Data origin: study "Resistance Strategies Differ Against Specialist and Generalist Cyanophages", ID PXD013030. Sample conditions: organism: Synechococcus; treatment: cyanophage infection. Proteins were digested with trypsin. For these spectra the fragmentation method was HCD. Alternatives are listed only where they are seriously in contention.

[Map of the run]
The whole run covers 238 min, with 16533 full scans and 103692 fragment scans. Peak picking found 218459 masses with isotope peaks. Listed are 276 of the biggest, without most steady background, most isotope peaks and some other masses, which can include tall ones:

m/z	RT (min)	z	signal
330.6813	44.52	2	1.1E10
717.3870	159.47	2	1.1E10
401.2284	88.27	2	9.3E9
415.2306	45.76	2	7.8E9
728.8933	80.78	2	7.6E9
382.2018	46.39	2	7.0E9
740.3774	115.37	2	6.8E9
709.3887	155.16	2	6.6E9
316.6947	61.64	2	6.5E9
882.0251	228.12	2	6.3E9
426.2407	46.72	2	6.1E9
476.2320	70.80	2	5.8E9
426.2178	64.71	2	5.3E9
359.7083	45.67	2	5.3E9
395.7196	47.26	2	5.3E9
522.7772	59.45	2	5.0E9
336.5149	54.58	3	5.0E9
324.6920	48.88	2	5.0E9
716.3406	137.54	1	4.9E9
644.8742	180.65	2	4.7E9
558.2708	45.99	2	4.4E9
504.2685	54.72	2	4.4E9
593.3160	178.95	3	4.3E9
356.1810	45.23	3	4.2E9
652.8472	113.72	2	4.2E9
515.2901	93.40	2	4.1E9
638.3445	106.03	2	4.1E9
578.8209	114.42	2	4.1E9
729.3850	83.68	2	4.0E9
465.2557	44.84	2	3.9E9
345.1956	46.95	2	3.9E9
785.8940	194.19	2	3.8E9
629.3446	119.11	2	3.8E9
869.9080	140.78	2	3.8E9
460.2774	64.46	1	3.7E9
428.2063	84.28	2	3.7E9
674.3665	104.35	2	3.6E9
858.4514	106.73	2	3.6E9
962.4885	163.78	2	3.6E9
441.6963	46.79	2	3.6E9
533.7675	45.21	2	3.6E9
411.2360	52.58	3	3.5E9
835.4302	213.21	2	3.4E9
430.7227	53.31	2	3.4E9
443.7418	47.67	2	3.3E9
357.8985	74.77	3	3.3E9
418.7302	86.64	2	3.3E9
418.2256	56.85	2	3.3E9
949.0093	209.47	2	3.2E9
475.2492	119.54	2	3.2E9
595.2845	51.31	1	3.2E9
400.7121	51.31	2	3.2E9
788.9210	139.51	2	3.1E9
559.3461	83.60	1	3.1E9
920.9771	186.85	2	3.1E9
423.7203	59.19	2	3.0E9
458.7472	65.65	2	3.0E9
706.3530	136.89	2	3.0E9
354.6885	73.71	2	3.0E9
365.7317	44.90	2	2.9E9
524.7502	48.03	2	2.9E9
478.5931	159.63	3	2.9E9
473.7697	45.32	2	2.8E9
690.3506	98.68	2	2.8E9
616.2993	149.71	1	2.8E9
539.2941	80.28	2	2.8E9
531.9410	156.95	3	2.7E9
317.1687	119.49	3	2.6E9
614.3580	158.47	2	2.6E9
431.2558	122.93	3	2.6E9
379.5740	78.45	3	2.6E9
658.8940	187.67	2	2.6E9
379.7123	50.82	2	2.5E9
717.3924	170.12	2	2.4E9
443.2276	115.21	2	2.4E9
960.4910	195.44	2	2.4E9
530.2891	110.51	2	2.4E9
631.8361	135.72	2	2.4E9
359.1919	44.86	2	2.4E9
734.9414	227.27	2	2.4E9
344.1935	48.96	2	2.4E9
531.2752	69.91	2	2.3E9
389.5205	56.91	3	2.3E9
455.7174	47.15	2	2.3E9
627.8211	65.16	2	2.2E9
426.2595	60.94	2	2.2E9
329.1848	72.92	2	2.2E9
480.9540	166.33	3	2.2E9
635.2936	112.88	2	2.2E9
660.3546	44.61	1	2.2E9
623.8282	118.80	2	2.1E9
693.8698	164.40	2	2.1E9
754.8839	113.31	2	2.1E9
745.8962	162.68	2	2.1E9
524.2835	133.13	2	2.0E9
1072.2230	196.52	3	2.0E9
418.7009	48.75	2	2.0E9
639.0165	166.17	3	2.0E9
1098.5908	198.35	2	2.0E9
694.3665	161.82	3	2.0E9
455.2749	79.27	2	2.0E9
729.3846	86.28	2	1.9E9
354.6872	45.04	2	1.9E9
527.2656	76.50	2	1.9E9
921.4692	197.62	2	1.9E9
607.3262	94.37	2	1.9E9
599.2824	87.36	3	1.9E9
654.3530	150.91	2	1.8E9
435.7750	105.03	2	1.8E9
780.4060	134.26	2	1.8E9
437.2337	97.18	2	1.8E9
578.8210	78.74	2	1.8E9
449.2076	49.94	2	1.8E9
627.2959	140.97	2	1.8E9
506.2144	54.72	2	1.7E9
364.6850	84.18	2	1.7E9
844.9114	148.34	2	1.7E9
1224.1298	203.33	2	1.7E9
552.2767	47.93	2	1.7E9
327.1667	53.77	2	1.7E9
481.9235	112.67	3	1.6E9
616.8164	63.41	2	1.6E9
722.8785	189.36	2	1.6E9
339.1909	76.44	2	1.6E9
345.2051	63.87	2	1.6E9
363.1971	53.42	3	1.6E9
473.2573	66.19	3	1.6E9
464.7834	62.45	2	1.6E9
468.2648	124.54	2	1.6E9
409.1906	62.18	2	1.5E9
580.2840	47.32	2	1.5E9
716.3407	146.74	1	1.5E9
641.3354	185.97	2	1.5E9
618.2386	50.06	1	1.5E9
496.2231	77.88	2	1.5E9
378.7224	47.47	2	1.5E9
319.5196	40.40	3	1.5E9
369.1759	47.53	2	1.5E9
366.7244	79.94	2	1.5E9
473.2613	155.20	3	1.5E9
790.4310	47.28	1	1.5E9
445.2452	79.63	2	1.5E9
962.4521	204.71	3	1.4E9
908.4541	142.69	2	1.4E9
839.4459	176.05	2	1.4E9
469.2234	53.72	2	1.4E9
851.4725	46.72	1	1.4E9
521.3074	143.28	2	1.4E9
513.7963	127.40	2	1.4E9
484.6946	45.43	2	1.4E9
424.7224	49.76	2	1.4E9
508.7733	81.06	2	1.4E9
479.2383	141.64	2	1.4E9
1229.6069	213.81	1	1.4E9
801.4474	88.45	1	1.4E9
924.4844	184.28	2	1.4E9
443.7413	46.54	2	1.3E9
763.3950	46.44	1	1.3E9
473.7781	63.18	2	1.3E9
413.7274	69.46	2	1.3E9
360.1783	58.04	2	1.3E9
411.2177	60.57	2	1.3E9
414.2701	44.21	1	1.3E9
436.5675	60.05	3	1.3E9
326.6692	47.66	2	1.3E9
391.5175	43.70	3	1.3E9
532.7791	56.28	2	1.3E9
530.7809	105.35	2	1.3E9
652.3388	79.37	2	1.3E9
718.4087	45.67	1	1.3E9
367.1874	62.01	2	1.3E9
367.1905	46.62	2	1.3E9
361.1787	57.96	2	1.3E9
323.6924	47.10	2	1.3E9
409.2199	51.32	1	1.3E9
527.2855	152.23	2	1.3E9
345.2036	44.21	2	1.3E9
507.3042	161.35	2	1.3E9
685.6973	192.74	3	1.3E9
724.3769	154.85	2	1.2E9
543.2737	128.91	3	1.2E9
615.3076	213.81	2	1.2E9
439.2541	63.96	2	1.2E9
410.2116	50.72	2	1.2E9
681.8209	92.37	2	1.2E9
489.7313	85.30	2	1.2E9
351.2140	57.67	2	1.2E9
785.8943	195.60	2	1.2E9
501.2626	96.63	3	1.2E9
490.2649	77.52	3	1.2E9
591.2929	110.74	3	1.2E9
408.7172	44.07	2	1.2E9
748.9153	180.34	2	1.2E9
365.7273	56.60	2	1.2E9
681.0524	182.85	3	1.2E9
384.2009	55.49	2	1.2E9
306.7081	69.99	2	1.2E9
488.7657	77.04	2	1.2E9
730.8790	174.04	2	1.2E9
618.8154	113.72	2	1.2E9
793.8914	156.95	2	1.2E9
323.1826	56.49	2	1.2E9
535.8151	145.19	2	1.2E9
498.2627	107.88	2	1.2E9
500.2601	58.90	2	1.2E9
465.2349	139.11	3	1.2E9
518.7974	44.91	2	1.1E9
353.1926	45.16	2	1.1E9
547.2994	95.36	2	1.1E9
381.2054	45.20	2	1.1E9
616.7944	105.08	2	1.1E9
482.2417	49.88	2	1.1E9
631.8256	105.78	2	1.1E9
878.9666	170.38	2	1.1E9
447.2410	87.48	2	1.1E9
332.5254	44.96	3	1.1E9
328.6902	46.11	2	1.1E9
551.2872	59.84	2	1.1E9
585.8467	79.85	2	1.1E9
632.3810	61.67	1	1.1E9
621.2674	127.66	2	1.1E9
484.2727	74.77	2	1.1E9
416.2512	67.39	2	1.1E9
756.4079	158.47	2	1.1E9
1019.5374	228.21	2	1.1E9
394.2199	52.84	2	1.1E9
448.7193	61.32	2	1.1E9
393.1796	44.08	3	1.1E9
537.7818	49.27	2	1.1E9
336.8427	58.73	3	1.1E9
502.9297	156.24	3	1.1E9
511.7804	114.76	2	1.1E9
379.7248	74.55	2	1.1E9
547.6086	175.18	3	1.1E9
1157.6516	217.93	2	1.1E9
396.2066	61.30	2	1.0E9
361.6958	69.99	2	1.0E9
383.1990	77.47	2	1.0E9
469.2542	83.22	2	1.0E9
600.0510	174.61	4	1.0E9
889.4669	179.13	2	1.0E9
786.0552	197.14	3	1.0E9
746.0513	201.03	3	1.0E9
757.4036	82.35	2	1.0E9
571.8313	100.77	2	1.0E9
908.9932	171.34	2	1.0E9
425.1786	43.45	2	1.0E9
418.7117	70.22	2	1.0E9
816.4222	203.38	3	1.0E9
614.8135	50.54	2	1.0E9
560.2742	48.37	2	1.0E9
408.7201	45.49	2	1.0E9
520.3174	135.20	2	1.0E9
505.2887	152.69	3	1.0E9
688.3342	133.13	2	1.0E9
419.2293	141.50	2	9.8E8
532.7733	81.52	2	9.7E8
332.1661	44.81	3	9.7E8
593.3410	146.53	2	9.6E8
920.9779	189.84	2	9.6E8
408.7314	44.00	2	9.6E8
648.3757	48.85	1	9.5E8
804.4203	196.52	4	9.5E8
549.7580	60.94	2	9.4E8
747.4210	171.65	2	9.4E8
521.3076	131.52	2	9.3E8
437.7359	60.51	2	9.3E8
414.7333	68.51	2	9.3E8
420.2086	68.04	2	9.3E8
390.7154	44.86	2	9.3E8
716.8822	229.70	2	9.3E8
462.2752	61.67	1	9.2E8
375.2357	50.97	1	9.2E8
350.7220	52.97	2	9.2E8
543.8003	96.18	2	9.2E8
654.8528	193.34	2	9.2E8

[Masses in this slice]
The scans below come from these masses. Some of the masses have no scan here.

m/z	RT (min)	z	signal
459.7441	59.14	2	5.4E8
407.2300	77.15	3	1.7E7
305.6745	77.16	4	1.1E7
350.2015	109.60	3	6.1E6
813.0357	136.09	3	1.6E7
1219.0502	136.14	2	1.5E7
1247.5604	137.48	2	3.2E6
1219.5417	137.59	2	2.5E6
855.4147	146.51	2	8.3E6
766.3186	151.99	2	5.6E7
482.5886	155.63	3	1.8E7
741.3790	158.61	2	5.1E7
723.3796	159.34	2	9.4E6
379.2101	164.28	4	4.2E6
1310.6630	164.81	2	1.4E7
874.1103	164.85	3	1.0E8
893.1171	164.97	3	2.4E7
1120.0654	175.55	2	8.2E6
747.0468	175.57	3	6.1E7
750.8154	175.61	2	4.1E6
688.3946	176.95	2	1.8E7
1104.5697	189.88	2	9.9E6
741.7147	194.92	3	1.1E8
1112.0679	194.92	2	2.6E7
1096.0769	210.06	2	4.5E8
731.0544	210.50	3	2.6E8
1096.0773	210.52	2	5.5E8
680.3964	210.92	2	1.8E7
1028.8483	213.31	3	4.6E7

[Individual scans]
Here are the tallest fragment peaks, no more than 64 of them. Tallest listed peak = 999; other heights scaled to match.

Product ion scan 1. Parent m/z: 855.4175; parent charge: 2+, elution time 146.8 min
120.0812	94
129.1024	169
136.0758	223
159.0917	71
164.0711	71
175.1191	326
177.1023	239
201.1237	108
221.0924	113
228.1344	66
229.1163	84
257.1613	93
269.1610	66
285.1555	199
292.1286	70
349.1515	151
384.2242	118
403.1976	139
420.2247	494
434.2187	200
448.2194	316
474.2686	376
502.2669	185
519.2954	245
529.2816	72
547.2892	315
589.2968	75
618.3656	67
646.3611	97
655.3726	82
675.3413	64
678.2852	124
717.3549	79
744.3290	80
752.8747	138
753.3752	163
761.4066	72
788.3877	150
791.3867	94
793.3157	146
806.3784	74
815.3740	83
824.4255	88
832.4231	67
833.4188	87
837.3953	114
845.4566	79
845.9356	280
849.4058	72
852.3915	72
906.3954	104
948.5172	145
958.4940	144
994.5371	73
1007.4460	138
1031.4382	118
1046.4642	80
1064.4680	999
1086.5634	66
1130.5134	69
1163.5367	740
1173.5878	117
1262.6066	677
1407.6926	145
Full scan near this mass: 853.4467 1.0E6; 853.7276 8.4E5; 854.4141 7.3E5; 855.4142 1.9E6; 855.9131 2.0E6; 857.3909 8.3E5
Candidate: YGAGVVVGTIDEDGMAR
ID confidence: secure
Peaks accounted for: {"y10": 1064.47, "y11": 1163.54, "y12": 1262.61, "a5": 420.22, "y1": 175.12, "b5": 448.22, "b6": 547.29, "a6": 519.30, "imm Y": 136.08, "y4": 434.22, "int(GAGV)": 285.16, "b4": 349.15, "y7": 793.32, "y9": 1007.45, "y6": 678.29, "b2": 221.09, "int(ID-28)": 201.12, "y8": 906.40, "b7": 646.36, "int(ID)": 229.12, "y10-18": 1046.46, "b6-18": 529.28, "b3": 292.13, "a7": 618.37, "int(AGV)": 228.13}

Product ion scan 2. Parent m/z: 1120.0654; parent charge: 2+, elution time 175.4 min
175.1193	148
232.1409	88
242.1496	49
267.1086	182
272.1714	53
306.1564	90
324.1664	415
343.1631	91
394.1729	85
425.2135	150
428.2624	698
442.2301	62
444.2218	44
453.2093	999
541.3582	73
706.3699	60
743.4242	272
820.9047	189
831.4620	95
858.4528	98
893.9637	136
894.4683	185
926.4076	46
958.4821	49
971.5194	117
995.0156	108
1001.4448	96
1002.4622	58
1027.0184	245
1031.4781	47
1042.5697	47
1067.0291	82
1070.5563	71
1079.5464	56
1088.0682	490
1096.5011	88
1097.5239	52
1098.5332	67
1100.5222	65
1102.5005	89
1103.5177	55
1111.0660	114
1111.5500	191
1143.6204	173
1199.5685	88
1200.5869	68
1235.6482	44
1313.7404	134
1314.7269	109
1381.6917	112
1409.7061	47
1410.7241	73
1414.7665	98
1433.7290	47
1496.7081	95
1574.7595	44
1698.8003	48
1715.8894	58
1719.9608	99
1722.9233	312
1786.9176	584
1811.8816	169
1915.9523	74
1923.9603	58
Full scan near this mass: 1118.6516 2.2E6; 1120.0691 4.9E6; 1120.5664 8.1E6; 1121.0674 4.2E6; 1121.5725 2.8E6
Candidate: SVHEPM[Oxidation]QTGITAIDAMIPVGR
ID confidence: secure
Peaks accounted for: {"b4": 453.21, "y4": 428.26, "y17": 1786.92, "precursor-64^2+": 1088.07, "b3": 324.17, "y17-64": 1722.92, "y7": 743.42, "y19^2+": 1027.02, "precursor-17^2+": 1111.55, "y17^2+ isotope": 894.47, "int(HE)": 267.11, "y11": 1143.62, "b17": 1811.88, "a4": 425.21, "y1": 175.12, "y17^2+": 893.96, "y13": 1313.74, "y9": 971.52, "precursor-18^2+": 1111.07, "b13": 1381.69, "y19-64^2+": 995.02, "y14": 1414.77, "y8": 858.45, "b14": 1496.71, "b3-18": 306.16, "b10": 1096.50, "y2": 232.14, "y18": 1915.95, "y18^2+": 958.48, "b16": 1698.80, "y10": 1042.57, "b8": 926.41}

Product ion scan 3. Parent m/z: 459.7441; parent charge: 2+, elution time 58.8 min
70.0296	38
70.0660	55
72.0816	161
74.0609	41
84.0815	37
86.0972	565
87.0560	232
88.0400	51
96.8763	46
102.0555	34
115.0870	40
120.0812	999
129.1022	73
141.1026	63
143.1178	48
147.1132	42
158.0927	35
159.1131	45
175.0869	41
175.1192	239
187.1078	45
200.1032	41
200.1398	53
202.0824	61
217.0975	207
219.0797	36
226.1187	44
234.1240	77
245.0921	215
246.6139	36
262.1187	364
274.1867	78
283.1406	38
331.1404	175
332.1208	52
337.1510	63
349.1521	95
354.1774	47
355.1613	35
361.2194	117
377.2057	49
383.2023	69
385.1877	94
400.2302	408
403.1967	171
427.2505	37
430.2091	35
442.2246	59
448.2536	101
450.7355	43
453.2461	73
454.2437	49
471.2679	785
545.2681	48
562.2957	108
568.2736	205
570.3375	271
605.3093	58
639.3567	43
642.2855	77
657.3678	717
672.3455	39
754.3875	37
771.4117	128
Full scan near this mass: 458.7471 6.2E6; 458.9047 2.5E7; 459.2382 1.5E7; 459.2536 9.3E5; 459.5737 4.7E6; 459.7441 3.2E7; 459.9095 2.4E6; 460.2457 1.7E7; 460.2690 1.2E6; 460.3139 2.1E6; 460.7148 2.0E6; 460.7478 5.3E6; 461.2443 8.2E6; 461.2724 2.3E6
Candidate: not identified

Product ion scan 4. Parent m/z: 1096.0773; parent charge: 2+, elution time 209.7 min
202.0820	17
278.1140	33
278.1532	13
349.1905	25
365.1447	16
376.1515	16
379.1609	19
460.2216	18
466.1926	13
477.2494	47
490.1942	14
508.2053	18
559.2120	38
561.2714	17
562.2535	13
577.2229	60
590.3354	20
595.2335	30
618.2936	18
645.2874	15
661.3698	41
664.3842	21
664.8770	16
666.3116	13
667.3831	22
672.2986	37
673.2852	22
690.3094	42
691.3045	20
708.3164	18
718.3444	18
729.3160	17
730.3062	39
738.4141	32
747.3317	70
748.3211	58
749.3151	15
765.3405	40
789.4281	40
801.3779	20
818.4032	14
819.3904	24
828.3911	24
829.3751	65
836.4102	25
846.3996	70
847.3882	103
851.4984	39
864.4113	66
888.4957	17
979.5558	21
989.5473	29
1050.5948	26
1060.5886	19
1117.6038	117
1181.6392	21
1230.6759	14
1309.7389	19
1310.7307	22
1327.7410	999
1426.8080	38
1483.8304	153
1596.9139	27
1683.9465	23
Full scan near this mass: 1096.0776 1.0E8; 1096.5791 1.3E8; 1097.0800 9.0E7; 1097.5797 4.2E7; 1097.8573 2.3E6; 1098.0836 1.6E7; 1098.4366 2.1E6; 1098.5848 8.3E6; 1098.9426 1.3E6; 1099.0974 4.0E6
Candidate: ETYNSLGVPIGATVQAIQAMK
ID confidence: secure
Peaks accounted for: {"y13": 1327.74, "y15": 1483.83, "y11": 1117.60, "b8-17": 847.39, "b7-18": 747.33, "b8-18": 846.40, "b8": 864.41, "b5-18": 577.22, "b7-17": 748.32, "y4": 477.25, "b6-18": 690.31, "y6": 661.37, "y7": 789.43, "b7": 765.34, "y14": 1426.81, "int(YN)": 278.11, "b5": 595.23, "y9": 989.55, "y16": 1596.91, "y3": 349.19, "a8": 836.41, "y17": 1683.95, "y5": 590.34, "y10": 1060.59, "int(TYN)": 379.16, "y13-18": 1309.74, "b4": 508.21, "y4-17": 460.22, "b6": 708.32, "y8": 888.50, "int(NS)": 202.08, "b3-18": 376.15, "int(YNS)": 365.14, "b4-18": 490.19, "y2": 278.15, "int(TYNS)": 466.19}

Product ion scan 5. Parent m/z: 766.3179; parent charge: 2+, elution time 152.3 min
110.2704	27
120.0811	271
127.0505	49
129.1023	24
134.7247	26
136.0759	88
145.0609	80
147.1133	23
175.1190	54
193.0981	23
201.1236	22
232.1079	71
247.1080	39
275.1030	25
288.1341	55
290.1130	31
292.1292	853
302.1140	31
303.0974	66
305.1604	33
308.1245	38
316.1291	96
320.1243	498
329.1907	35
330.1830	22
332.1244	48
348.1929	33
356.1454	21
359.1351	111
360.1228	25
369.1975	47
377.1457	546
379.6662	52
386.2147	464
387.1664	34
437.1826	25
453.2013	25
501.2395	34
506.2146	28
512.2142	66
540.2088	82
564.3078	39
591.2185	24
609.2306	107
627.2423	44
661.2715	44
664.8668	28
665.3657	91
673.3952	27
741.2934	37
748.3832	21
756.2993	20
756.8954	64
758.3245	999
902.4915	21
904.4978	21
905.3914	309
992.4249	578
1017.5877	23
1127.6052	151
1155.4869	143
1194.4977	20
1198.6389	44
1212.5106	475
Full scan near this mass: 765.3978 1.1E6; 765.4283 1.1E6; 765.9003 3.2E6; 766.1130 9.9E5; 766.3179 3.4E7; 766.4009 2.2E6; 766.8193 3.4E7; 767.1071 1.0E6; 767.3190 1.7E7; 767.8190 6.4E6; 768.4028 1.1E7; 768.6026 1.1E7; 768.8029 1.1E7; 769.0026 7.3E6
Candidate: [Carbamidomethyl]-DFGYSFPC[Carbamidomethyl]DGPGR
ID confidence: uncertain
Other candidates: D[Carbamidomethyl]FGYSFPC[Carbamidomethyl]DGPGR [outside chance]
These differ only in where the modification sits.
Peaks accounted for, taking the likeliest candidate: {"y7": 758.32, "a2": 292.13, "y9": 992.42, "b3": 377.15, "b2": 320.12, "y11": 1212.51, "y4": 386.21, "y8": 905.39, "imm F": 120.08, "y10": 1155.49, "b3-18": 359.14, "b5-18": 609.23, "imm Y": 136.08, "b4": 540.21, "a1": 145.06, "a4": 512.21, "y1": 175.12, "y7^2+": 379.67, "y6": 661.27, "b5": 627.24, "int(GYS)": 308.12, "y7-17": 741.29, "y3": 329.19, "y5": 501.24, "int(GYS-18)": 290.11, "b2-18": 302.11, "y8^2+": 453.20, "b6-18": 756.30, "y11-18": 1194.50}

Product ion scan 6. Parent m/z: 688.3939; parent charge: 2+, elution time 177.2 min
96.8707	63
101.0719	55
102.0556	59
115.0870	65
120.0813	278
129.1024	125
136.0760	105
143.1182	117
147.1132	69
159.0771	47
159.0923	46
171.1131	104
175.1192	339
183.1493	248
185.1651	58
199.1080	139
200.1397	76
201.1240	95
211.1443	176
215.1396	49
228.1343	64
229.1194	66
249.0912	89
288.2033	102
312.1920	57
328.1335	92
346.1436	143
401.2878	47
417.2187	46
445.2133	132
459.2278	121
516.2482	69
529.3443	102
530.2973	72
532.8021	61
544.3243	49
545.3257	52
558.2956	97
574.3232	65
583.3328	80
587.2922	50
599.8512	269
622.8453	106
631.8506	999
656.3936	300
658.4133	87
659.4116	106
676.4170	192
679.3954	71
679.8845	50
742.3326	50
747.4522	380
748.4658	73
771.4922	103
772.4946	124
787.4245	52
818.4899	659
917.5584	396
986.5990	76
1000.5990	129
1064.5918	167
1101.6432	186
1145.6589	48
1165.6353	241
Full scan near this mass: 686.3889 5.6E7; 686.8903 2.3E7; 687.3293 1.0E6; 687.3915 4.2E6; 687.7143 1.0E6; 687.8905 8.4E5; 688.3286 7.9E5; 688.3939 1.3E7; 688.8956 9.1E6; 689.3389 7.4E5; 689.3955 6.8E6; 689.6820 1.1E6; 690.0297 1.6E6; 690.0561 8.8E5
Candidate: IPTM[Oxidation]VAAFQLIR
ID confidence: secure
Peaks accounted for: {"y11^2+": 631.85, "y7": 818.49, "y8": 917.56, "y6": 747.45, "y1": 175.12, "precursor-64^2+": 656.39, "imm F": 120.08, "y11-64^2+": 599.85, "a2": 183.15, "y10": 1165.64, "y5": 676.42, "y10-64": 1101.64, "b2": 211.14, "y9": 1064.59, "int(PTM[Oxidation])": 346.14, "int(PT)": 199.11, "int(PTM[Oxidation]V)": 445.21, "y9-64": 1000.60, "b4": 459.23, "int(VA-28)": 143.12, "y11-18^2+": 622.85, "int(VA)": 171.11, "y4": 529.34, "y2": 288.20, "b5": 558.30, "int(PTM[Oxidation]-18)": 328.13, "int(TM[Oxidation])": 249.09, "a5": 530.30, "int(PTM[Oxidation]VA)": 516.25, "y10-18^2+": 574.32, "y9^2+": 532.80, "b3": 312.19, "imm Q": 101.07, "precursor-17^2+": 679.88, "y3": 401.29}

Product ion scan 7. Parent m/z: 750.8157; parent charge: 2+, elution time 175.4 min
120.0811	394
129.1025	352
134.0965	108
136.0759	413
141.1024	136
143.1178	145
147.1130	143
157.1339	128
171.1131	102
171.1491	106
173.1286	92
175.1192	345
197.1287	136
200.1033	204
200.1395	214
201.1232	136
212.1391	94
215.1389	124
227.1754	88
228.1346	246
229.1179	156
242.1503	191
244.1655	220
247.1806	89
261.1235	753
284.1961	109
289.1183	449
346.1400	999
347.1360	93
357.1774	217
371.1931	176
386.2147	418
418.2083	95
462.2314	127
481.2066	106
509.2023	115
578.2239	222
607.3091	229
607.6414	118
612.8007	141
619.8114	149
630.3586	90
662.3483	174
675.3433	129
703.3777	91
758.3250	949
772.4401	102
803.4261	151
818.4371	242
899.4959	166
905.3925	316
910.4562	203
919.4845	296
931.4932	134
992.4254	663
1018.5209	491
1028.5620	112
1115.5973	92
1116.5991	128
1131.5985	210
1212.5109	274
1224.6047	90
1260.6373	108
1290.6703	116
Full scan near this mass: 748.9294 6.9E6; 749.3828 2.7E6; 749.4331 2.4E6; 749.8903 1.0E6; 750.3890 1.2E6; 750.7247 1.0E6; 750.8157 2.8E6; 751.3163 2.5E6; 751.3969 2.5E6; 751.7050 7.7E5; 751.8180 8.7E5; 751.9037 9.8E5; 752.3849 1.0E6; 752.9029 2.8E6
Candidate: [Delta:H(2)C(2)]-DFGYSFPC[Carbamidomethyl]DGPGR
ID confidence: favoured
Peaks accounted for: {"b3": 346.14, "y7": 758.33, "a2": 261.12, "y9": 992.43, "b2": 289.12, "y4": 386.21, "imm Y": 136.08, "imm F": 120.08, "y1": 175.12, "y8": 905.39, "y11": 1212.51, "b5-18": 578.22, "b4": 509.20, "a4": 481.21}

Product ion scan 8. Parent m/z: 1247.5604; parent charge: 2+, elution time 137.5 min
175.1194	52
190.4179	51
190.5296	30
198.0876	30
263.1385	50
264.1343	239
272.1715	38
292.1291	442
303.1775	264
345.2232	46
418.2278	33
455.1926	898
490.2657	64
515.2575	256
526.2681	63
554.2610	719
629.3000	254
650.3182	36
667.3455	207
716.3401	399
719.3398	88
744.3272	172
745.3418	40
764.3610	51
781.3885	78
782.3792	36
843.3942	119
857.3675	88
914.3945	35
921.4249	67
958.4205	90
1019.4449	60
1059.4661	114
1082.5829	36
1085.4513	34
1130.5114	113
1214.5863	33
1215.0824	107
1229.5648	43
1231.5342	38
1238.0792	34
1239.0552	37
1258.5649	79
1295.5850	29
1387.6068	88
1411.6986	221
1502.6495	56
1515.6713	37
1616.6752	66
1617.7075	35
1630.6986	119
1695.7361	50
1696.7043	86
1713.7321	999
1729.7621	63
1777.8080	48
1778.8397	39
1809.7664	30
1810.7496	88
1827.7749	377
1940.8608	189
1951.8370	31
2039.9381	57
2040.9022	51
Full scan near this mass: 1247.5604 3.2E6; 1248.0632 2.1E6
Candidate: [Carbamidomethyl]-AYYVLNPNDEQATDVDNPDQR
ID confidence: favoured
Peaks accounted for: {"y15": 1713.73, "b3": 455.19, "b4": 554.26, "b2": 292.13, "y16": 1827.77, "y2": 303.18, "y4": 515.26, "y5": 629.30, "a2": 264.13, "b5": 667.35, "y17": 1940.86, "y6": 744.33, "y7": 843.39, "y9": 1059.47, "y10": 1130.51, "y8": 958.42, "y15^2+": 857.37, "y12": 1387.61, "y16-17": 1810.75, "y15-17": 1696.70, "y11": 1258.56, "b6": 781.39, "y14": 1616.68, "int(YVLN)": 490.27, "a4": 526.27, "y18": 2039.94, "y1": 175.12, "b6-17": 764.36, "int(YV)": 263.14, "precursor-17^2+": 1239.06, "y16^2+": 914.39, "y16-18": 1809.77}

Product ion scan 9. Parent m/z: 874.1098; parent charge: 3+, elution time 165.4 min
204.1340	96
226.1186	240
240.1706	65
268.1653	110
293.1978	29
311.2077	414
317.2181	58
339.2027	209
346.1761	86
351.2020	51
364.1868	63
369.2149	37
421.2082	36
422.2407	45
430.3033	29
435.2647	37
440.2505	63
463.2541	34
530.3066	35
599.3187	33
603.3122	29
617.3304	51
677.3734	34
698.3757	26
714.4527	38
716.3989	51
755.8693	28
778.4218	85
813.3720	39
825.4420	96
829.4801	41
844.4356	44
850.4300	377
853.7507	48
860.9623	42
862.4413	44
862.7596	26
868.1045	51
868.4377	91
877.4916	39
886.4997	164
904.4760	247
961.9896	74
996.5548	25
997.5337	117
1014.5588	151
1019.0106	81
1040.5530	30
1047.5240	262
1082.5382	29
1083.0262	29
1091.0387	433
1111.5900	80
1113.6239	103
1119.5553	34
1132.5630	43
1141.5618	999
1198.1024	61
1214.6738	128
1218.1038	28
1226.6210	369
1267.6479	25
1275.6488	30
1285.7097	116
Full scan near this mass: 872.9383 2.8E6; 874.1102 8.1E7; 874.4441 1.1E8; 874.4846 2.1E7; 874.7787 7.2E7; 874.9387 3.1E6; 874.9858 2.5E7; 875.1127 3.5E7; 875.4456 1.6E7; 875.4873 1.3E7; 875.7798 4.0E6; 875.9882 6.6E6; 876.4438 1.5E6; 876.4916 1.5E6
Candidate: APGITSGNDSAPLRGDAYVTFGLGQR
ID confidence: secure
Peaks accounted for: {"y22^2+": 1141.56, "y21^2+": 1091.04, "a4": 311.21, "y25^3+": 850.43, "y11": 1226.62, "y20^2+": 1047.52, "y17^2+": 904.48, "b3": 226.12, "b4": 339.20, "int(PGI)": 268.17, "y15^2+": 825.44, "precursor-17^3+": 868.44, "int(YVT-18)": 346.18, "y7": 778.42, "y19^2+": 1019.01, "y10": 1111.59, "y18^2+": 961.99, "b5": 440.25, "int(YVT)": 364.19, "y23^2+": 1198.10, "precursor-18^3+": 868.10, "b5-18": 422.24, "y22-18^2+": 1132.56, "y16^2+": 860.96, "y8": 877.49, "b9": 813.37, "int(PGIT)": 369.21, "y5": 530.31, "y6": 677.37, "y9": 1040.55, "y24-17^2+": 1218.10}

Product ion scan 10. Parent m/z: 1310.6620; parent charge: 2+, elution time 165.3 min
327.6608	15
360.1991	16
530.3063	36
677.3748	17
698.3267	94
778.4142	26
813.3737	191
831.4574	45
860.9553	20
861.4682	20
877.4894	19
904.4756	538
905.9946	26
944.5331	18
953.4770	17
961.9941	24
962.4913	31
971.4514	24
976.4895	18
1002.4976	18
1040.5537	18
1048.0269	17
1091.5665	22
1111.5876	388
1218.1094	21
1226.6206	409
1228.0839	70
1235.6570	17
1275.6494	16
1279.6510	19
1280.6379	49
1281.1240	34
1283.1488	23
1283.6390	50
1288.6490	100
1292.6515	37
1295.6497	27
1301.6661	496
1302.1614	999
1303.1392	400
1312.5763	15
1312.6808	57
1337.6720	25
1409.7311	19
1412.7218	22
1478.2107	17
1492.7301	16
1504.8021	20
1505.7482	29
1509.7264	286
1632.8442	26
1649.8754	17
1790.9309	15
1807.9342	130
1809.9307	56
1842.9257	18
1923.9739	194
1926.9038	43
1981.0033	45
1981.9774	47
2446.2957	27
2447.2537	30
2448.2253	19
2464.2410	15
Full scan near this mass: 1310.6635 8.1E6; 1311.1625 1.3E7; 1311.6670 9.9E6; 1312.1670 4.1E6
The same neutral mass as scan 9, at another charge and at about the same time. Recurring here: scan 9's y7, y8, y9, y10, y11, y16^2+, y17^2+ and y18^2+.
Candidate: APGITSGNDSAPLRGDAYVTFGLGQR
ID confidence: secure
Peaks accounted for: {"precursor-17^2+": 1302.16, "y17^2+": 904.48, "precursor-18^2+": 1301.67, "y11": 1226.62, "y10": 1111.59, "b16": 1509.73, "b9": 813.37, "y17": 1807.93, "y12": 1283.64, "b20-17": 1926.90, "y5": 530.31, "y18^2+ isotope": 962.49, "y15-17": 1632.84, "y7": 778.41, "b14": 1337.67, "y18^2+": 961.99, "b11": 971.45, "y24-17^2+": 1218.11, "y16^2+": 860.96, "y8": 877.49, "b19": 1842.93, "y9": 1040.55, "y18-17^2+": 953.48, "y6": 677.37, "y15": 1649.88, "y3": 360.20, "y17-17": 1790.93}

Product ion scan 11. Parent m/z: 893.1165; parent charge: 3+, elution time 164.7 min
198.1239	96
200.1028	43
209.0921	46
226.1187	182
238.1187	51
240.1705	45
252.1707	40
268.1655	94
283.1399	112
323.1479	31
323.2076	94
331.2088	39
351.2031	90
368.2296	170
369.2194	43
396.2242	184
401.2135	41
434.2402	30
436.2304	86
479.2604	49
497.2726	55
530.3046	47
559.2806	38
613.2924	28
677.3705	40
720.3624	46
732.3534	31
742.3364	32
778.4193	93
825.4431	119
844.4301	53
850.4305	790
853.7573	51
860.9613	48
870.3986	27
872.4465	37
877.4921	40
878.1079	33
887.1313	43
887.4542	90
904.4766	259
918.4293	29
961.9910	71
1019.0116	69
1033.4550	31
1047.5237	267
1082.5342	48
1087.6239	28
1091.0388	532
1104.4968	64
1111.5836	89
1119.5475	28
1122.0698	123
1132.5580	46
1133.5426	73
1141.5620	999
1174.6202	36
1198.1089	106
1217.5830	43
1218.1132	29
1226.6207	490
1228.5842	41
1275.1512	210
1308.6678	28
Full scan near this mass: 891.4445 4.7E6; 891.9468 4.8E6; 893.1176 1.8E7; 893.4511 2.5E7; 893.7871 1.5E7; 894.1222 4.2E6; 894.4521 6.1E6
Compared with scan 10, the neutral mass is about 57.02 Da heavier. Recurring here: scan 10's y6, y7, y8, y10, y11, y16^2+, y17^2+ and y18^2+. Moved by the same mass: that scan's b9 to 870.40.
Candidate: [Carbamidomethyl]-APGITSGNDSAPLRGDAYVTFGLGQR
ID confidence: probable
Peaks accounted for: {"y22^2+": 1141.56, "y25^3+": 850.43, "y21^2+": 1091.04, "y11": 1226.62, "y20^2+": 1047.52, "y17^2+": 904.48, "y25^2+": 1275.15, "b4": 396.22, "b2": 226.12, "a4": 368.23, "y15^2+": 825.44, "b3": 283.14, "y23^2+": 1198.11, "a2": 198.12, "int(PGI)": 268.17, "y7": 778.42, "y10": 1111.58, "y18^2+": 961.99, "y19^2+": 1019.01, "b5": 497.27, "b5-18": 479.26, "y16^2+": 860.96, "y21-17^2+": 1082.53, "y5": 530.30, "y22-18^2+": 1132.56, "y6": 677.37, "y8": 877.49, "y24-17^2+": 1218.11, "b9": 870.40}

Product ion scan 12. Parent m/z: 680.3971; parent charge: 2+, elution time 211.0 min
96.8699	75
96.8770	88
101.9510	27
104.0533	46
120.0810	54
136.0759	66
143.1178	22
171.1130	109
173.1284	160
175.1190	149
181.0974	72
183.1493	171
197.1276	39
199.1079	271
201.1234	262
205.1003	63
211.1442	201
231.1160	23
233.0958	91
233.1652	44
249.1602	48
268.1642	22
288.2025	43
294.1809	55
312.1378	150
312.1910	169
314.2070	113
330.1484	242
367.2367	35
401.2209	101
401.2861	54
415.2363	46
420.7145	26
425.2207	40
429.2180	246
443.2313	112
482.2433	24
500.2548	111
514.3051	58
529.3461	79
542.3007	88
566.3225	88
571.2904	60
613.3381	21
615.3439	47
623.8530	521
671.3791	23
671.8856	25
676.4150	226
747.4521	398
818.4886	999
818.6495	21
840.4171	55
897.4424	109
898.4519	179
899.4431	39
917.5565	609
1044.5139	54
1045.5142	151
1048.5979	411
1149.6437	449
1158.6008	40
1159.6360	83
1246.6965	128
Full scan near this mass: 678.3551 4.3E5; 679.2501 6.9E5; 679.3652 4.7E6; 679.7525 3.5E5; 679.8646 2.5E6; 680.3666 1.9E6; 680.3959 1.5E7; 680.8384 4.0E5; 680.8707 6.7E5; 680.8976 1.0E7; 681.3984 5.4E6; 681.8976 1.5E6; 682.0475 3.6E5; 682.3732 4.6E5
Relative to scan 6, this peptide measures about 15.99 Da lighter. Recurring here: scan 6's y1, y2, y3, y4, y5, y6, y7 and y8. Moved by the same mass, divided by the ion's charge: that scan's b4 to 443.23, b5 to 542.30, y9 to 1048.60, y10 to 1149.64, y11^2+ to 623.85.
Candidate: IPTMVAAFQLIR
ID confidence: secure
Peaks accounted for: {"y7": 818.49, "y8": 917.56, "y11^2+": 623.85, "y10": 1149.64, "y9": 1048.60, "y6": 747.45, "int(PT)": 199.11, "int(PTMV)": 429.22, "int(PTM)": 330.15, "y5": 676.42, "b2": 211.14, "a2": 183.15, "b3": 312.19, "int(PTM-18)": 312.14, "y1": 175.12, "y11": 1246.70, "b4": 443.23, "int(PTMVA)": 500.25, "int(VA)": 171.11, "int(TM)": 233.10, "y10-18^2+": 566.32, "b5": 542.30, "y4": 529.35, "int(PT-18)": 181.10, "int(TM-28)": 205.10, "int(PTMVAA)": 571.29, "a5": 514.31, "b3-18": 294.18, "imm F": 120.08, "y3": 401.29, "y11-17^2+": 615.34, "imm M": 104.05, "a4": 415.24, "y2": 288.20, "b4-18": 425.22, "precursor-17^2+": 671.89, "int(MV)": 231.12, "int(VA-28)": 143.12, "b6": 613.34}

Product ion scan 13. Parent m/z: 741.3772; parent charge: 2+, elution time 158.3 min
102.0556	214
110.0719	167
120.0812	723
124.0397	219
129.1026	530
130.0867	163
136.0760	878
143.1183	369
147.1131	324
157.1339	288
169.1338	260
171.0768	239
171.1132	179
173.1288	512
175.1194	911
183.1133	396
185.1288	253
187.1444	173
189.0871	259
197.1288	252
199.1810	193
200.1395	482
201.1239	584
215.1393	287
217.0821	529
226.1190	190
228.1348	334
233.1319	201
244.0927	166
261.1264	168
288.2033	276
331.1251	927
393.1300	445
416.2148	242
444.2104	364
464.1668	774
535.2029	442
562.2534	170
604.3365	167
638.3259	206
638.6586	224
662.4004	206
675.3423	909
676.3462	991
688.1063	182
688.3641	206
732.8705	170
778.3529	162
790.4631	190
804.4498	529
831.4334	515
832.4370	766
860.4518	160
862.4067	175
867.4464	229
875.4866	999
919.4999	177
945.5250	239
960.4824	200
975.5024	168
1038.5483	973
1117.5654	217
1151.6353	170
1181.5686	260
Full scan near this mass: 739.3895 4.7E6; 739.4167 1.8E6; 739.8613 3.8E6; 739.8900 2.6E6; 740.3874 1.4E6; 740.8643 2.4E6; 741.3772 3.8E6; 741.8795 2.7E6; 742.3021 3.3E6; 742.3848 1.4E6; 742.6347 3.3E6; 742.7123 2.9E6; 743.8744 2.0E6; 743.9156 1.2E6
Candidate: SENLYASIDLAASK
ID confidence: secure
Peaks accounted for: {"y9": 875.49, "y10": 1038.55, "b3": 331.13, "imm Y": 136.08, "y1-18": 129.10, "b2": 217.08, "y8": 804.45, "b4": 444.21, "y1": 147.11, "a2": 189.09, "a4": 416.21, "imm E": 102.06, "y11": 1151.64, "precursor-17^2+": 732.87, "y6": 604.34, "y1-17": 130.09}
Looks chimeric with: VTVDM[Oxidation]EQFNLLR [z=2] - y1 175.12, b2 201.12, y2 288.20, b5 562.25, y5 662.40, y6 790.46, y7 919.50, y9 1181.57

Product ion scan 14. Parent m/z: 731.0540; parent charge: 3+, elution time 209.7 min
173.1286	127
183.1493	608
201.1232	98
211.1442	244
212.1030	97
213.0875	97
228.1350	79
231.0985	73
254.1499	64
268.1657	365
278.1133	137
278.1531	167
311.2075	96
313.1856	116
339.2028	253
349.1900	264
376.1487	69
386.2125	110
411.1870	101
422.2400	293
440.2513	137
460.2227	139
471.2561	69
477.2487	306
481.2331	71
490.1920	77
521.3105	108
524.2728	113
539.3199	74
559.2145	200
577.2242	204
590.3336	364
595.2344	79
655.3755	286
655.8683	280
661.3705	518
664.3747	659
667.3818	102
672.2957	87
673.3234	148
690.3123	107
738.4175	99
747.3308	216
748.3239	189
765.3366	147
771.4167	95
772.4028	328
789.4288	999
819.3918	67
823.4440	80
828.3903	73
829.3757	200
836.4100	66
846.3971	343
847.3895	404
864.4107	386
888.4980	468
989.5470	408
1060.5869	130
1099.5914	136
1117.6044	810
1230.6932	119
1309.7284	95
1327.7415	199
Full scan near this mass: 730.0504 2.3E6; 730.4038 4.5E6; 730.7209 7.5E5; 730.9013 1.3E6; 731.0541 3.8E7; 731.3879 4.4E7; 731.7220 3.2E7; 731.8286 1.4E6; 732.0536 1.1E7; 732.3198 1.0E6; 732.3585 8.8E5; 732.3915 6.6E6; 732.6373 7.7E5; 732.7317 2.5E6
Same neutral mass as scan 4, in a different charge state and at about the same time. Shared peaks include that scan's y5, y6, y7, y8, y9, y10, y11 and y13.
Candidate: ETYNSLGVPIGATVQAIQAMK
ID confidence: secure
Peaks accounted for: {"y7": 789.43, "y11": 1117.60, "y13^2+": 664.37, "int(PI-28)": 183.15, "y6": 661.37, "y8": 888.50, "y9": 989.55, "b8-17": 847.39, "b8": 864.41, "int(PIG)": 268.17, "y5": 590.33, "b8-18": 846.40, "y7-17": 772.40, "y4": 477.25, "y13-18^2+": 655.38, "y3": 349.19, "int(PIGA)": 339.20, "int(PI)": 211.14, "b7-18": 747.33, "b5-18": 577.22, "y13": 1327.74, "y2": 278.15, "b7": 765.34, "y4-17": 460.22, "int(PIGAT)": 440.25, "int(YN)": 278.11, "y11-18": 1099.59, "y10": 1060.59, "int(SL-28)": 173.13, "y12": 1230.69, "int(QAI)": 313.19, "b6-18": 690.31, "int(SL)": 201.12, "b2-18": 213.09, "y13-18": 1309.73, "b5": 595.23, "int(VQ)": 228.14, "b4-18": 490.19, "int(PIGATV)": 539.32, "b2": 231.10, "b3-18": 376.15, "a8": 836.41, "int(GVP)": 254.15}

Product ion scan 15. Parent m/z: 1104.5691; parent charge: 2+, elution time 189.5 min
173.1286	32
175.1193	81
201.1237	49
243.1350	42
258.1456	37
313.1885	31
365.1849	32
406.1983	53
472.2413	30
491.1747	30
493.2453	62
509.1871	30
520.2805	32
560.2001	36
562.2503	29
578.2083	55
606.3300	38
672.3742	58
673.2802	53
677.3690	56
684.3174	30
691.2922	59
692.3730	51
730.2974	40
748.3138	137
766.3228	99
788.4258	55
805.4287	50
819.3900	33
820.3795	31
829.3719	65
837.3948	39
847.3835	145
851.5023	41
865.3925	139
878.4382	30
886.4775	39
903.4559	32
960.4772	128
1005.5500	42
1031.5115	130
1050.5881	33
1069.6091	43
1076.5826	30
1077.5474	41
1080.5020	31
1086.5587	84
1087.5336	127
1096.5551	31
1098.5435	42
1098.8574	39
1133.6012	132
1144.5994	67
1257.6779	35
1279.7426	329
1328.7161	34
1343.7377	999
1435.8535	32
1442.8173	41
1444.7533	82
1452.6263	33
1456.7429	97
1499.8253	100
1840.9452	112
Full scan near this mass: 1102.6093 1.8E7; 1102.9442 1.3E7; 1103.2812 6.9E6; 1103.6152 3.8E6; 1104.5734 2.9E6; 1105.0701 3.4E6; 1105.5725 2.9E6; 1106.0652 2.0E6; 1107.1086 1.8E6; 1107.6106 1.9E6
Candidate: ETYN[Deamidated]SLGVPIGATVQAIQAM[Oxidation]K
ID confidence: probable
Peaks accounted for: {"y13": 1343.74, "y13-64": 1279.74, "b8-18": 847.38, "b8": 865.39, "b7-18": 748.31, "y11": 1133.60, "y15": 1499.83, "b7": 766.32, "y4": 493.25, "b6-18": 691.29, "y13^2+": 672.37, "y6": 677.37, "b5-18": 578.21, "y7": 805.43, "int(SL)": 201.12, "y11-64": 1069.61, "y9": 1005.55, "y14": 1442.82, "y5": 606.33, "int(SLG)": 258.15, "int(SL-28)": 173.13, "y3": 365.18, "int(QAI)": 313.19, "y10": 1076.58, "b4": 509.19, "b4-18": 491.17}

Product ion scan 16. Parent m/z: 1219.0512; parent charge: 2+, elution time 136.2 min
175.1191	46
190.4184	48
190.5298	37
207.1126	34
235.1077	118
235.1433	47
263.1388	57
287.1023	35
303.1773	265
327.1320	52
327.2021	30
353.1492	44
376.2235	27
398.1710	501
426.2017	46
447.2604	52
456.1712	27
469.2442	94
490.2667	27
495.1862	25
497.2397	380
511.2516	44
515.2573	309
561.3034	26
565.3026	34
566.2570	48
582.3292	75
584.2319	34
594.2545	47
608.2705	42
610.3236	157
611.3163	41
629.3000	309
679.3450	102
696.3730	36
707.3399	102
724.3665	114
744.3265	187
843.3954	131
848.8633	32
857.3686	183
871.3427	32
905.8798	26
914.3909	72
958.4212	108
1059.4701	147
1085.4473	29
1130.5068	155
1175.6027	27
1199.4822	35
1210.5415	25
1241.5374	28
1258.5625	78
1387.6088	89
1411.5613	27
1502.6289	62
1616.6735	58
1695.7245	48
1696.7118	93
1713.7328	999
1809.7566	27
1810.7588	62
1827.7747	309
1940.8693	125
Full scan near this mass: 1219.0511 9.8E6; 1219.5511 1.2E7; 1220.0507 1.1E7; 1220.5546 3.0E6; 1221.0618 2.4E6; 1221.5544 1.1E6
Candidate: AYYVLNPNDEQATDVDNPDQR
ID confidence: secure
Peaks accounted for: {"y15": 1713.73, "b3": 398.17, "b4": 497.24, "y5": 629.30, "y16": 1827.77, "y4": 515.26, "y2": 303.18, "y6": 744.33, "y15^2+": 857.37, "b5": 610.32, "y10": 1130.51, "y9": 1059.47, "y7": 843.40, "y17": 1940.87, "b2": 235.11, "b6": 724.37, "y8": 958.42, "b6-17": 707.34, "a4": 469.24, "y15-17": 1696.71, "y12": 1387.61, "y11": 1258.56, "a5": 582.33, "y16^2+": 914.39, "y13": 1502.63, "y16-17": 1810.76, "y14": 1616.67, "int(YV)": 263.14, "int(YY)": 327.13, "y15-18": 1695.72, "int(YV-28)": 235.14, "int(YYV)": 426.20, "y1": 175.12, "a6": 696.37, "int(PNDEQ)": 584.23, "a2": 207.11, "y15-17^2+": 848.86, "int(VLN)": 327.20, "y11-17": 1241.54, "int(YVL)": 376.22, "int(YVLN)": 490.27, "int(PNDE)": 456.17, "y16-18": 1809.76, "y16-17^2+": 905.88, "precursor-17^2+": 1210.54}

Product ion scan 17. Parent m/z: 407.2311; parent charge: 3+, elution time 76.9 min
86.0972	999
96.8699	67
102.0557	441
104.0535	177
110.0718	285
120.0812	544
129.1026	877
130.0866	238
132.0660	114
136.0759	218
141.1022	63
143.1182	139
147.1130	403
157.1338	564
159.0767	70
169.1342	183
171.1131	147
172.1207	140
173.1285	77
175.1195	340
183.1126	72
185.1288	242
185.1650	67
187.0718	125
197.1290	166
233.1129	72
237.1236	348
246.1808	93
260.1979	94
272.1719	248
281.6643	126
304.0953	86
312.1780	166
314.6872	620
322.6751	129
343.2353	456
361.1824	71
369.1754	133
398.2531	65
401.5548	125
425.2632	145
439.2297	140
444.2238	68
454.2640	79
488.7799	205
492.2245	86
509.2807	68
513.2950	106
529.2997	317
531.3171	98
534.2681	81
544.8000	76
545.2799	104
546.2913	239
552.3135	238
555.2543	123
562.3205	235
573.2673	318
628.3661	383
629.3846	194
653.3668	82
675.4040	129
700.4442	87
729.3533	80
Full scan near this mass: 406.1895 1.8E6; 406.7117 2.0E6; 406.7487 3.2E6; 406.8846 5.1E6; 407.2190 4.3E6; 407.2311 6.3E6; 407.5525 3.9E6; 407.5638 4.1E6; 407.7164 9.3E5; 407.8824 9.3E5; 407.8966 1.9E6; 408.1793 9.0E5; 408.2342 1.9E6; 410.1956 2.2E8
Candidate: KN[Deamidated]GMLLHIHR
ID confidence: secure
Peaks accounted for: {"imm L/I": 86.10, "y1": 175.12, "imm H": 110.07, "y9^2+": 546.29, "y4": 562.32, "y8^2+": 488.78, "imm M": 104.05, "y2": 312.18, "y3": 425.26, "y5": 675.40, "y4^2+": 281.66, "precursor-17^3+": 401.55, "b5": 545.28, "int(N[Deamidated]GM)": 304.10}

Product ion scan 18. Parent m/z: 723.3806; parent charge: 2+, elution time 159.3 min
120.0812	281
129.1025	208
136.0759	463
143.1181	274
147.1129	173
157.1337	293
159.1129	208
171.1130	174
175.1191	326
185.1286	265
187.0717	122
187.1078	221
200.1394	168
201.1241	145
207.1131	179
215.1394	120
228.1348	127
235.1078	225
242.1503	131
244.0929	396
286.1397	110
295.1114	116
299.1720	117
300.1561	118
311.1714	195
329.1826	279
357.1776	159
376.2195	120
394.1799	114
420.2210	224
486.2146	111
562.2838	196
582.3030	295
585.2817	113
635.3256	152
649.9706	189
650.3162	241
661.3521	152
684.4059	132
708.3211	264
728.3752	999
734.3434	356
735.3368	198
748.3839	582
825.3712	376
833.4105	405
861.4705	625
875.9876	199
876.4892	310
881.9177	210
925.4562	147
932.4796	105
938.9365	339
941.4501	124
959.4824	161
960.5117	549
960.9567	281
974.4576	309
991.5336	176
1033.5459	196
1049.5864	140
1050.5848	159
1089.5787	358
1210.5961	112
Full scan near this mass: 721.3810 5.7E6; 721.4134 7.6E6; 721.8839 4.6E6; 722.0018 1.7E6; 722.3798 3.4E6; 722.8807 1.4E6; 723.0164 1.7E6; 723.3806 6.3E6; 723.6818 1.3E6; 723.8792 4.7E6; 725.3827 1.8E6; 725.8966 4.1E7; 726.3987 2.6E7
Candidate: ADGLEVLSVADASAK
ID confidence: secure
Peaks accounted for: {"y9": 861.47, "y8": 748.38, "b3": 244.09, "y11": 1089.58, "a4": 329.18, "y1-18": 129.10, "y6": 562.28, "y1": 147.11, "y2-18": 200.14, "b4": 357.18, "y7": 661.35, "y2-17": 201.12, "b2": 187.07, "y4": 376.22, "int(GLE)": 300.16, "b13-18": 1210.60, "b5": 486.21, "int(DGL)": 286.14}

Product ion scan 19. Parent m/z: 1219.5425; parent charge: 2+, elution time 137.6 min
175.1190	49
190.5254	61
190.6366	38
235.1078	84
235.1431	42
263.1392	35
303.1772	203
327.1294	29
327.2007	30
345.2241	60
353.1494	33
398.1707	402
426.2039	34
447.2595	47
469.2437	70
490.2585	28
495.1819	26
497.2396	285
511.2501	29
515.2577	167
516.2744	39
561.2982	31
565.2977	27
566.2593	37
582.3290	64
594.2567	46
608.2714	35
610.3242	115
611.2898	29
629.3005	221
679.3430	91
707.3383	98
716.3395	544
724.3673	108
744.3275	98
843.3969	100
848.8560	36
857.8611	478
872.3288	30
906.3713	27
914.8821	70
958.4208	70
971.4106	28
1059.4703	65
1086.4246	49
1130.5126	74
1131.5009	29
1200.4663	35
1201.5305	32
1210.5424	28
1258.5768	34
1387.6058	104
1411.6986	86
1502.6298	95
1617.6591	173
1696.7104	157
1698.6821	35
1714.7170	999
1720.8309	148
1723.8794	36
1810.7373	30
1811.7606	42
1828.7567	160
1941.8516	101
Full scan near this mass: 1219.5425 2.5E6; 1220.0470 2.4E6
Compared with scan 16, the neutral mass is about 0.98 Da heavier. Shared peaks include that scan's y6, y7, y8, y9, y10, y11, y12 and y13. Shifted by that mass, divided by the ion's charge: that scan's y14 to 1617.66, y15 to 1714.72, y15^2+ to 857.86, y16 to 1828.76, y16^2+ to 914.88.
Candidate: AYYVLNPN[Deamidated]DEQATDVDNPDQR
ID confidence: secure
Peaks accounted for: {"y15": 1714.72, "y15^2+": 857.86, "b3": 398.17, "b4": 497.24, "y5": 629.30, "y2": 303.18, "y14": 1617.66, "y4": 515.26, "y16": 1828.76, "y15-18": 1696.71, "b5": 610.32, "b6": 724.37, "y12": 1387.61, "y17": 1941.85, "y7": 843.40, "y6": 744.33, "b6-17": 707.34, "y13": 1502.63, "b2": 235.11, "y10": 1130.51, "a4": 469.24, "y8": 958.42, "y16^2+": 914.88, "y9": 1059.47, "a5": 582.33, "y1": 175.12, "int(YV-28)": 235.14, "y15-18^2+": 848.86, "int(YV)": 263.14, "y11": 1258.58, "int(YYV)": 426.20, "int(VLN)": 327.20, "y16-18": 1810.74, "int(NPN[Deamidated])": 327.13, "y5-18": 611.29, "precursor-18^2+": 1210.54, "y16-17^2+": 906.37}

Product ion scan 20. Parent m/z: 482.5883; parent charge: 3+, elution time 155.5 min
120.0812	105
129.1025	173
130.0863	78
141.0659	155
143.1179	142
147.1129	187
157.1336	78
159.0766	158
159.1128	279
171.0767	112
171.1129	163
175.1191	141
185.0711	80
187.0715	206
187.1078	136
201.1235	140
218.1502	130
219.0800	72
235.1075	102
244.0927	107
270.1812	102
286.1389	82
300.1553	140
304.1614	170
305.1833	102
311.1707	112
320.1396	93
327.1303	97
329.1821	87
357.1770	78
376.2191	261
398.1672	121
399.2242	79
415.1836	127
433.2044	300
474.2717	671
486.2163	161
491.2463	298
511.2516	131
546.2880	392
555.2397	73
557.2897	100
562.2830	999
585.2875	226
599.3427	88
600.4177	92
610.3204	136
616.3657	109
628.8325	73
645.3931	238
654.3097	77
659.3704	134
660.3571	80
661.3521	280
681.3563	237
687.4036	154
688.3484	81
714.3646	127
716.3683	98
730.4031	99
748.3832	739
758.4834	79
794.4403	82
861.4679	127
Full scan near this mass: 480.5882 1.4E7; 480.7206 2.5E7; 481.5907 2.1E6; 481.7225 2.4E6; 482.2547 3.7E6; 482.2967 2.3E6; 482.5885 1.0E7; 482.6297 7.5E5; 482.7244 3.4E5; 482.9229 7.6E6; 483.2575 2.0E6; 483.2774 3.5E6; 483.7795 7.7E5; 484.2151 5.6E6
Same neutral mass as scan 18, in a different charge state, but 4 min earlier. Recurring here: scan 18's b4, b5, y1, y4, y6, y7, y8 and y9.
Candidate: ADGLEVLSVADASAK
ID confidence: secure
Peaks accounted for: {"y6": 562.28, "y8": 748.38, "y5": 491.25, "y7": 661.35, "y4": 376.22, "b6": 585.29, "b2": 187.07, "y1": 147.11, "y1-18": 129.10, "b5": 486.22, "a2": 159.08, "int(GLE)": 300.16, "y2-17": 201.12, "y2": 218.15, "int(DGLE)": 415.18, "y9": 861.47, "b3": 244.09, "y3": 305.18, "a6": 557.29, "a4": 329.18, "int(DGL)": 286.14, "int(GLEV)": 399.22, "y1-17": 130.09, "b4": 357.18}

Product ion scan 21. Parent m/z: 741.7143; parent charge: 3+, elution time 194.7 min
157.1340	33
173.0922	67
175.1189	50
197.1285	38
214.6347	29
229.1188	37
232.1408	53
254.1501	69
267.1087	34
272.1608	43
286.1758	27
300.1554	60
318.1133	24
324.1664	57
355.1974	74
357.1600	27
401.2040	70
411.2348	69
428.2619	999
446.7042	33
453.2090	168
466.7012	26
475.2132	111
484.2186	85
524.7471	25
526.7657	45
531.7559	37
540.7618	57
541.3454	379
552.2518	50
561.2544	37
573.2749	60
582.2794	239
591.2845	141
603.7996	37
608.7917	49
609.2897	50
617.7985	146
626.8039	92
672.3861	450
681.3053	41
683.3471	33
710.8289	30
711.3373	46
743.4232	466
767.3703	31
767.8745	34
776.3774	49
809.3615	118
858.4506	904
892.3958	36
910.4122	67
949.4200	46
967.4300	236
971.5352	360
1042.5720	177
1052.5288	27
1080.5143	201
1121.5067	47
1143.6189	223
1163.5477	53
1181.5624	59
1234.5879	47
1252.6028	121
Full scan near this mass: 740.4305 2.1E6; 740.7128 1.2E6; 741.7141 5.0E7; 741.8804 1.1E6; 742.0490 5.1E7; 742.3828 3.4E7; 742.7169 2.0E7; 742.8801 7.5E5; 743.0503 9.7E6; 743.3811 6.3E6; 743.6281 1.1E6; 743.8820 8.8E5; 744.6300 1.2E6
Compared with scan 2, the neutral mass is about 16.00 Da lighter. The peaks in common include scan 2's y1, y2, y4, y7, y8, y9, y10 and y11. Shifted by that mass: scan 2's b8 to 910.41, b10 to 1080.51.
Candidate: SVHEPMQTGITAIDAMIPVGR
ID confidence: secure
Peaks accounted for: {"y4": 428.26, "y8": 858.45, "y7": 743.42, "y6": 672.39, "y5": 541.35, "y9": 971.54, "b11-18^2+": 582.28, "b9": 967.43, "y11": 1143.62, "b10": 1080.51, "y10": 1042.57, "b4": 453.21, "b12-18^2+": 617.80, "b11^2+": 591.28, "b12": 1252.60, "b7": 809.36, "b9-18^2+": 475.21, "b12^2+": 626.80, "b9^2+": 484.22, "int(TAID)": 401.20, "y4-17": 411.23, "int(PVG)": 254.15, "b8": 910.41, "int(TA)": 173.09, "int(AID)": 300.16, "b11": 1181.56, "b3": 324.17, "b10^2+": 540.76, "b11-18": 1163.55, "y2": 232.14, "y1": 175.12, "b15^2+": 776.38, "b12-18": 1234.59, "b9-18": 949.42, "int(TGI)": 272.16, "b6": 681.31, "int(PV)": 197.13, "b10-18^2+": 531.76, "int(ID)": 229.12, "b8-18": 892.40, "int(HE)": 267.11, "b15-18^2+ isotope": 767.87, "b8-18^2+": 446.70, "b13^2+": 683.35, "b15-18^2+": 767.37, "y4^2+": 214.63, "int(ITA)": 286.18, "int(PMQ)": 357.16, "int(DAM)": 318.11}

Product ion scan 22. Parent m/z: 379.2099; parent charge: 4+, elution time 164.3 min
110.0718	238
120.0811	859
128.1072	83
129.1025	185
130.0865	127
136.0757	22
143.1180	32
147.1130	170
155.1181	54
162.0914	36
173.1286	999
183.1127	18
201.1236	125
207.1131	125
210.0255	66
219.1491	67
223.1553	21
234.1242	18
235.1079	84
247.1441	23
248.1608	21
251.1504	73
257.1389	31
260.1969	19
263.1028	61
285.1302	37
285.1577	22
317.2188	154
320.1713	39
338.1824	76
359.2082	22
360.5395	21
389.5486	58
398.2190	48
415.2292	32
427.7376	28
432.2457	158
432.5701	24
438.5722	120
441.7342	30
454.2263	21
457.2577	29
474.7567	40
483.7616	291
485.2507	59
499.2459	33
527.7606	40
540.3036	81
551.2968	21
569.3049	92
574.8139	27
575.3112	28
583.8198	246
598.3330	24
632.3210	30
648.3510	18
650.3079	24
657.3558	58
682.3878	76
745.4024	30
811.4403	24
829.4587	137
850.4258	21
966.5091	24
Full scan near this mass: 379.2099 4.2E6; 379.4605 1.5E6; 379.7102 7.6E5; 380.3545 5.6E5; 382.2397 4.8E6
Candidate: TVFSLHFLHN[Deamidated]GIK
ID confidence: secure
Peaks accounted for: {"a2": 173.13, "imm F": 120.08, "y8^2+": 483.76, "y10^2+": 583.82, "imm H": 110.07, "y1-18": 129.10, "y1": 147.11, "y4": 432.25, "y3": 317.22, "y7": 829.46, "y1-17": 130.09, "int(FS-28)": 207.11, "b2": 201.12, "y11^3+": 438.57, "y5": 569.30, "int(FS)": 235.11, "y9^2+": 540.30, "int(SLH)": 338.18, "y6": 682.39, "int(LH)": 251.15, "int(VF-28)": 219.15, "int(FSLH)": 485.25, "y11^2+": 657.36, "y10^3+": 389.55, "int(LHF)": 398.22, "int(SLH-18)": 320.17, "y7^2+": 415.23, "y10-17^2+": 575.31, "y10-18^2+": 574.81, "y8": 966.51, "int(VF)": 247.14, "y5^2+": 285.16, "y9^3+": 360.54, "int(LH-28)": 223.16, "y2": 260.20, "b2-18": 183.11, "y11-18^2+": 648.35}

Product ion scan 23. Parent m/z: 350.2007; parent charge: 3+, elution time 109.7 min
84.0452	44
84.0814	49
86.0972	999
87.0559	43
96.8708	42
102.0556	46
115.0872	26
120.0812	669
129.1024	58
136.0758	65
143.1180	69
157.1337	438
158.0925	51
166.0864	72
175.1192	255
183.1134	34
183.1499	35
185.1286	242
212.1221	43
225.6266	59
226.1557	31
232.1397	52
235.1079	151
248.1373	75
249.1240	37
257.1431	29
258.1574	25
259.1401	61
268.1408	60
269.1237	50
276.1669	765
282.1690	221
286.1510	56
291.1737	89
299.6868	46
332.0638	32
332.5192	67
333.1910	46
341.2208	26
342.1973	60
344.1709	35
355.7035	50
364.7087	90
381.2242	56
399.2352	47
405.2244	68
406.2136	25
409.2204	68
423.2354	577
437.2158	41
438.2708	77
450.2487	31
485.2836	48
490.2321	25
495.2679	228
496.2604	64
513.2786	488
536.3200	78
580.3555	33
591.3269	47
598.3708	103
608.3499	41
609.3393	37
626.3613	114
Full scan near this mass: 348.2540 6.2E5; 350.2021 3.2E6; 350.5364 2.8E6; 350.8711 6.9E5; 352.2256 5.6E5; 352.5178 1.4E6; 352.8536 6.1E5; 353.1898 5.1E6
Candidate: ERLNLFTR
ID confidence: secure
Peaks accounted for: {"imm L/I": 86.10, "y2": 276.17, "imm F": 120.08, "y3": 423.24, "b4": 513.28, "y1": 175.12, "b4-18": 495.27, "b5": 626.36, "a5": 598.37, "y4": 536.32, "b4-18^2+": 248.14, "y3-18": 405.22, "y2-17": 259.14, "b2-18": 268.14, "b3-18": 381.22, "b2": 286.15, "y1-17": 158.09, "b2-17": 269.12, "a4": 485.28, "b3": 399.24, "a1": 102.06, "imm E-18": 84.05, "imm N": 87.06, "y3^2+": 212.12, "b5-18": 608.35, "b5-17": 609.34, "int(FT)": 249.12, "b4^2+": 257.14, "int(LNL)": 341.22, "y3-17": 406.21, "a2": 258.16}

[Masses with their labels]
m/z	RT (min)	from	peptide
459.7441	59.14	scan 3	unknown
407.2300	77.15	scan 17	KN[Deamidated]GMLLHIHR
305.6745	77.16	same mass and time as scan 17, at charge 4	KN[Deamidated]GMLLHIHR
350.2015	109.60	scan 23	ERLNLFTR
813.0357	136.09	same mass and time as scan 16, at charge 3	AYYVLNPNDEQATDVDNPDQR
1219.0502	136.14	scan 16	AYYVLNPNDEQATDVDNPDQR
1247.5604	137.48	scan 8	[Carbamidomethyl]-AYYVLNPNDEQATDVDNPDQR (uncertain)
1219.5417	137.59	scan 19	AYYVLNPN[Deamidated]DEQATDVDNPDQR
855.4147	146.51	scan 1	YGAGVVVGTIDEDGMAR
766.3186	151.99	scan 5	[Carbamidomethyl]-DFGYSFPC[Carbamidomethyl]DGPGR (only a guess)
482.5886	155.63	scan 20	ADGLEVLSVADASAK
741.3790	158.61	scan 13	SENLYASIDLAASK
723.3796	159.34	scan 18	ADGLEVLSVADASAK
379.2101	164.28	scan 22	TVFSLHFLHN[Deamidated]GIK
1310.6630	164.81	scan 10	APGITSGNDSAPLRGDAYVTFGLGQR
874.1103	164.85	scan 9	APGITSGNDSAPLRGDAYVTFGLGQR
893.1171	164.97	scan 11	[Carbamidomethyl]-APGITSGNDSAPLRGDAYVTFGLGQR
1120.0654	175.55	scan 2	SVHEPM[Oxidation]QTGITAIDAMIPVGR
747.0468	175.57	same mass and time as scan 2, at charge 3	SVHEPM[Oxidation]QTGITAIDAMIPVGR
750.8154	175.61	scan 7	[Delta:H(2)C(2)]-DFGYSFPC[Carbamidomethyl]DGPGR (uncertain)
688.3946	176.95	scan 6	IPTM[Oxidation]VAAFQLIR
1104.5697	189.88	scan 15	ETYN[Deamidated]SLGVPIGATVQAIQAM[Oxidation]K
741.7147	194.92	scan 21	SVHEPMQTGITAIDAMIPVGR
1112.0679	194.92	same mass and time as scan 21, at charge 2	SVHEPMQTGITAIDAMIPVGR
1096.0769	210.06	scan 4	ETYNSLGVPIGATVQAIQAMK
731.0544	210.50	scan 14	ETYNSLGVPIGATVQAIQAMK
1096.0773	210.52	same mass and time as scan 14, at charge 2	ETYNSLGVPIGATVQAIQAMK
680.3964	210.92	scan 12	IPTMVAAFQLIR
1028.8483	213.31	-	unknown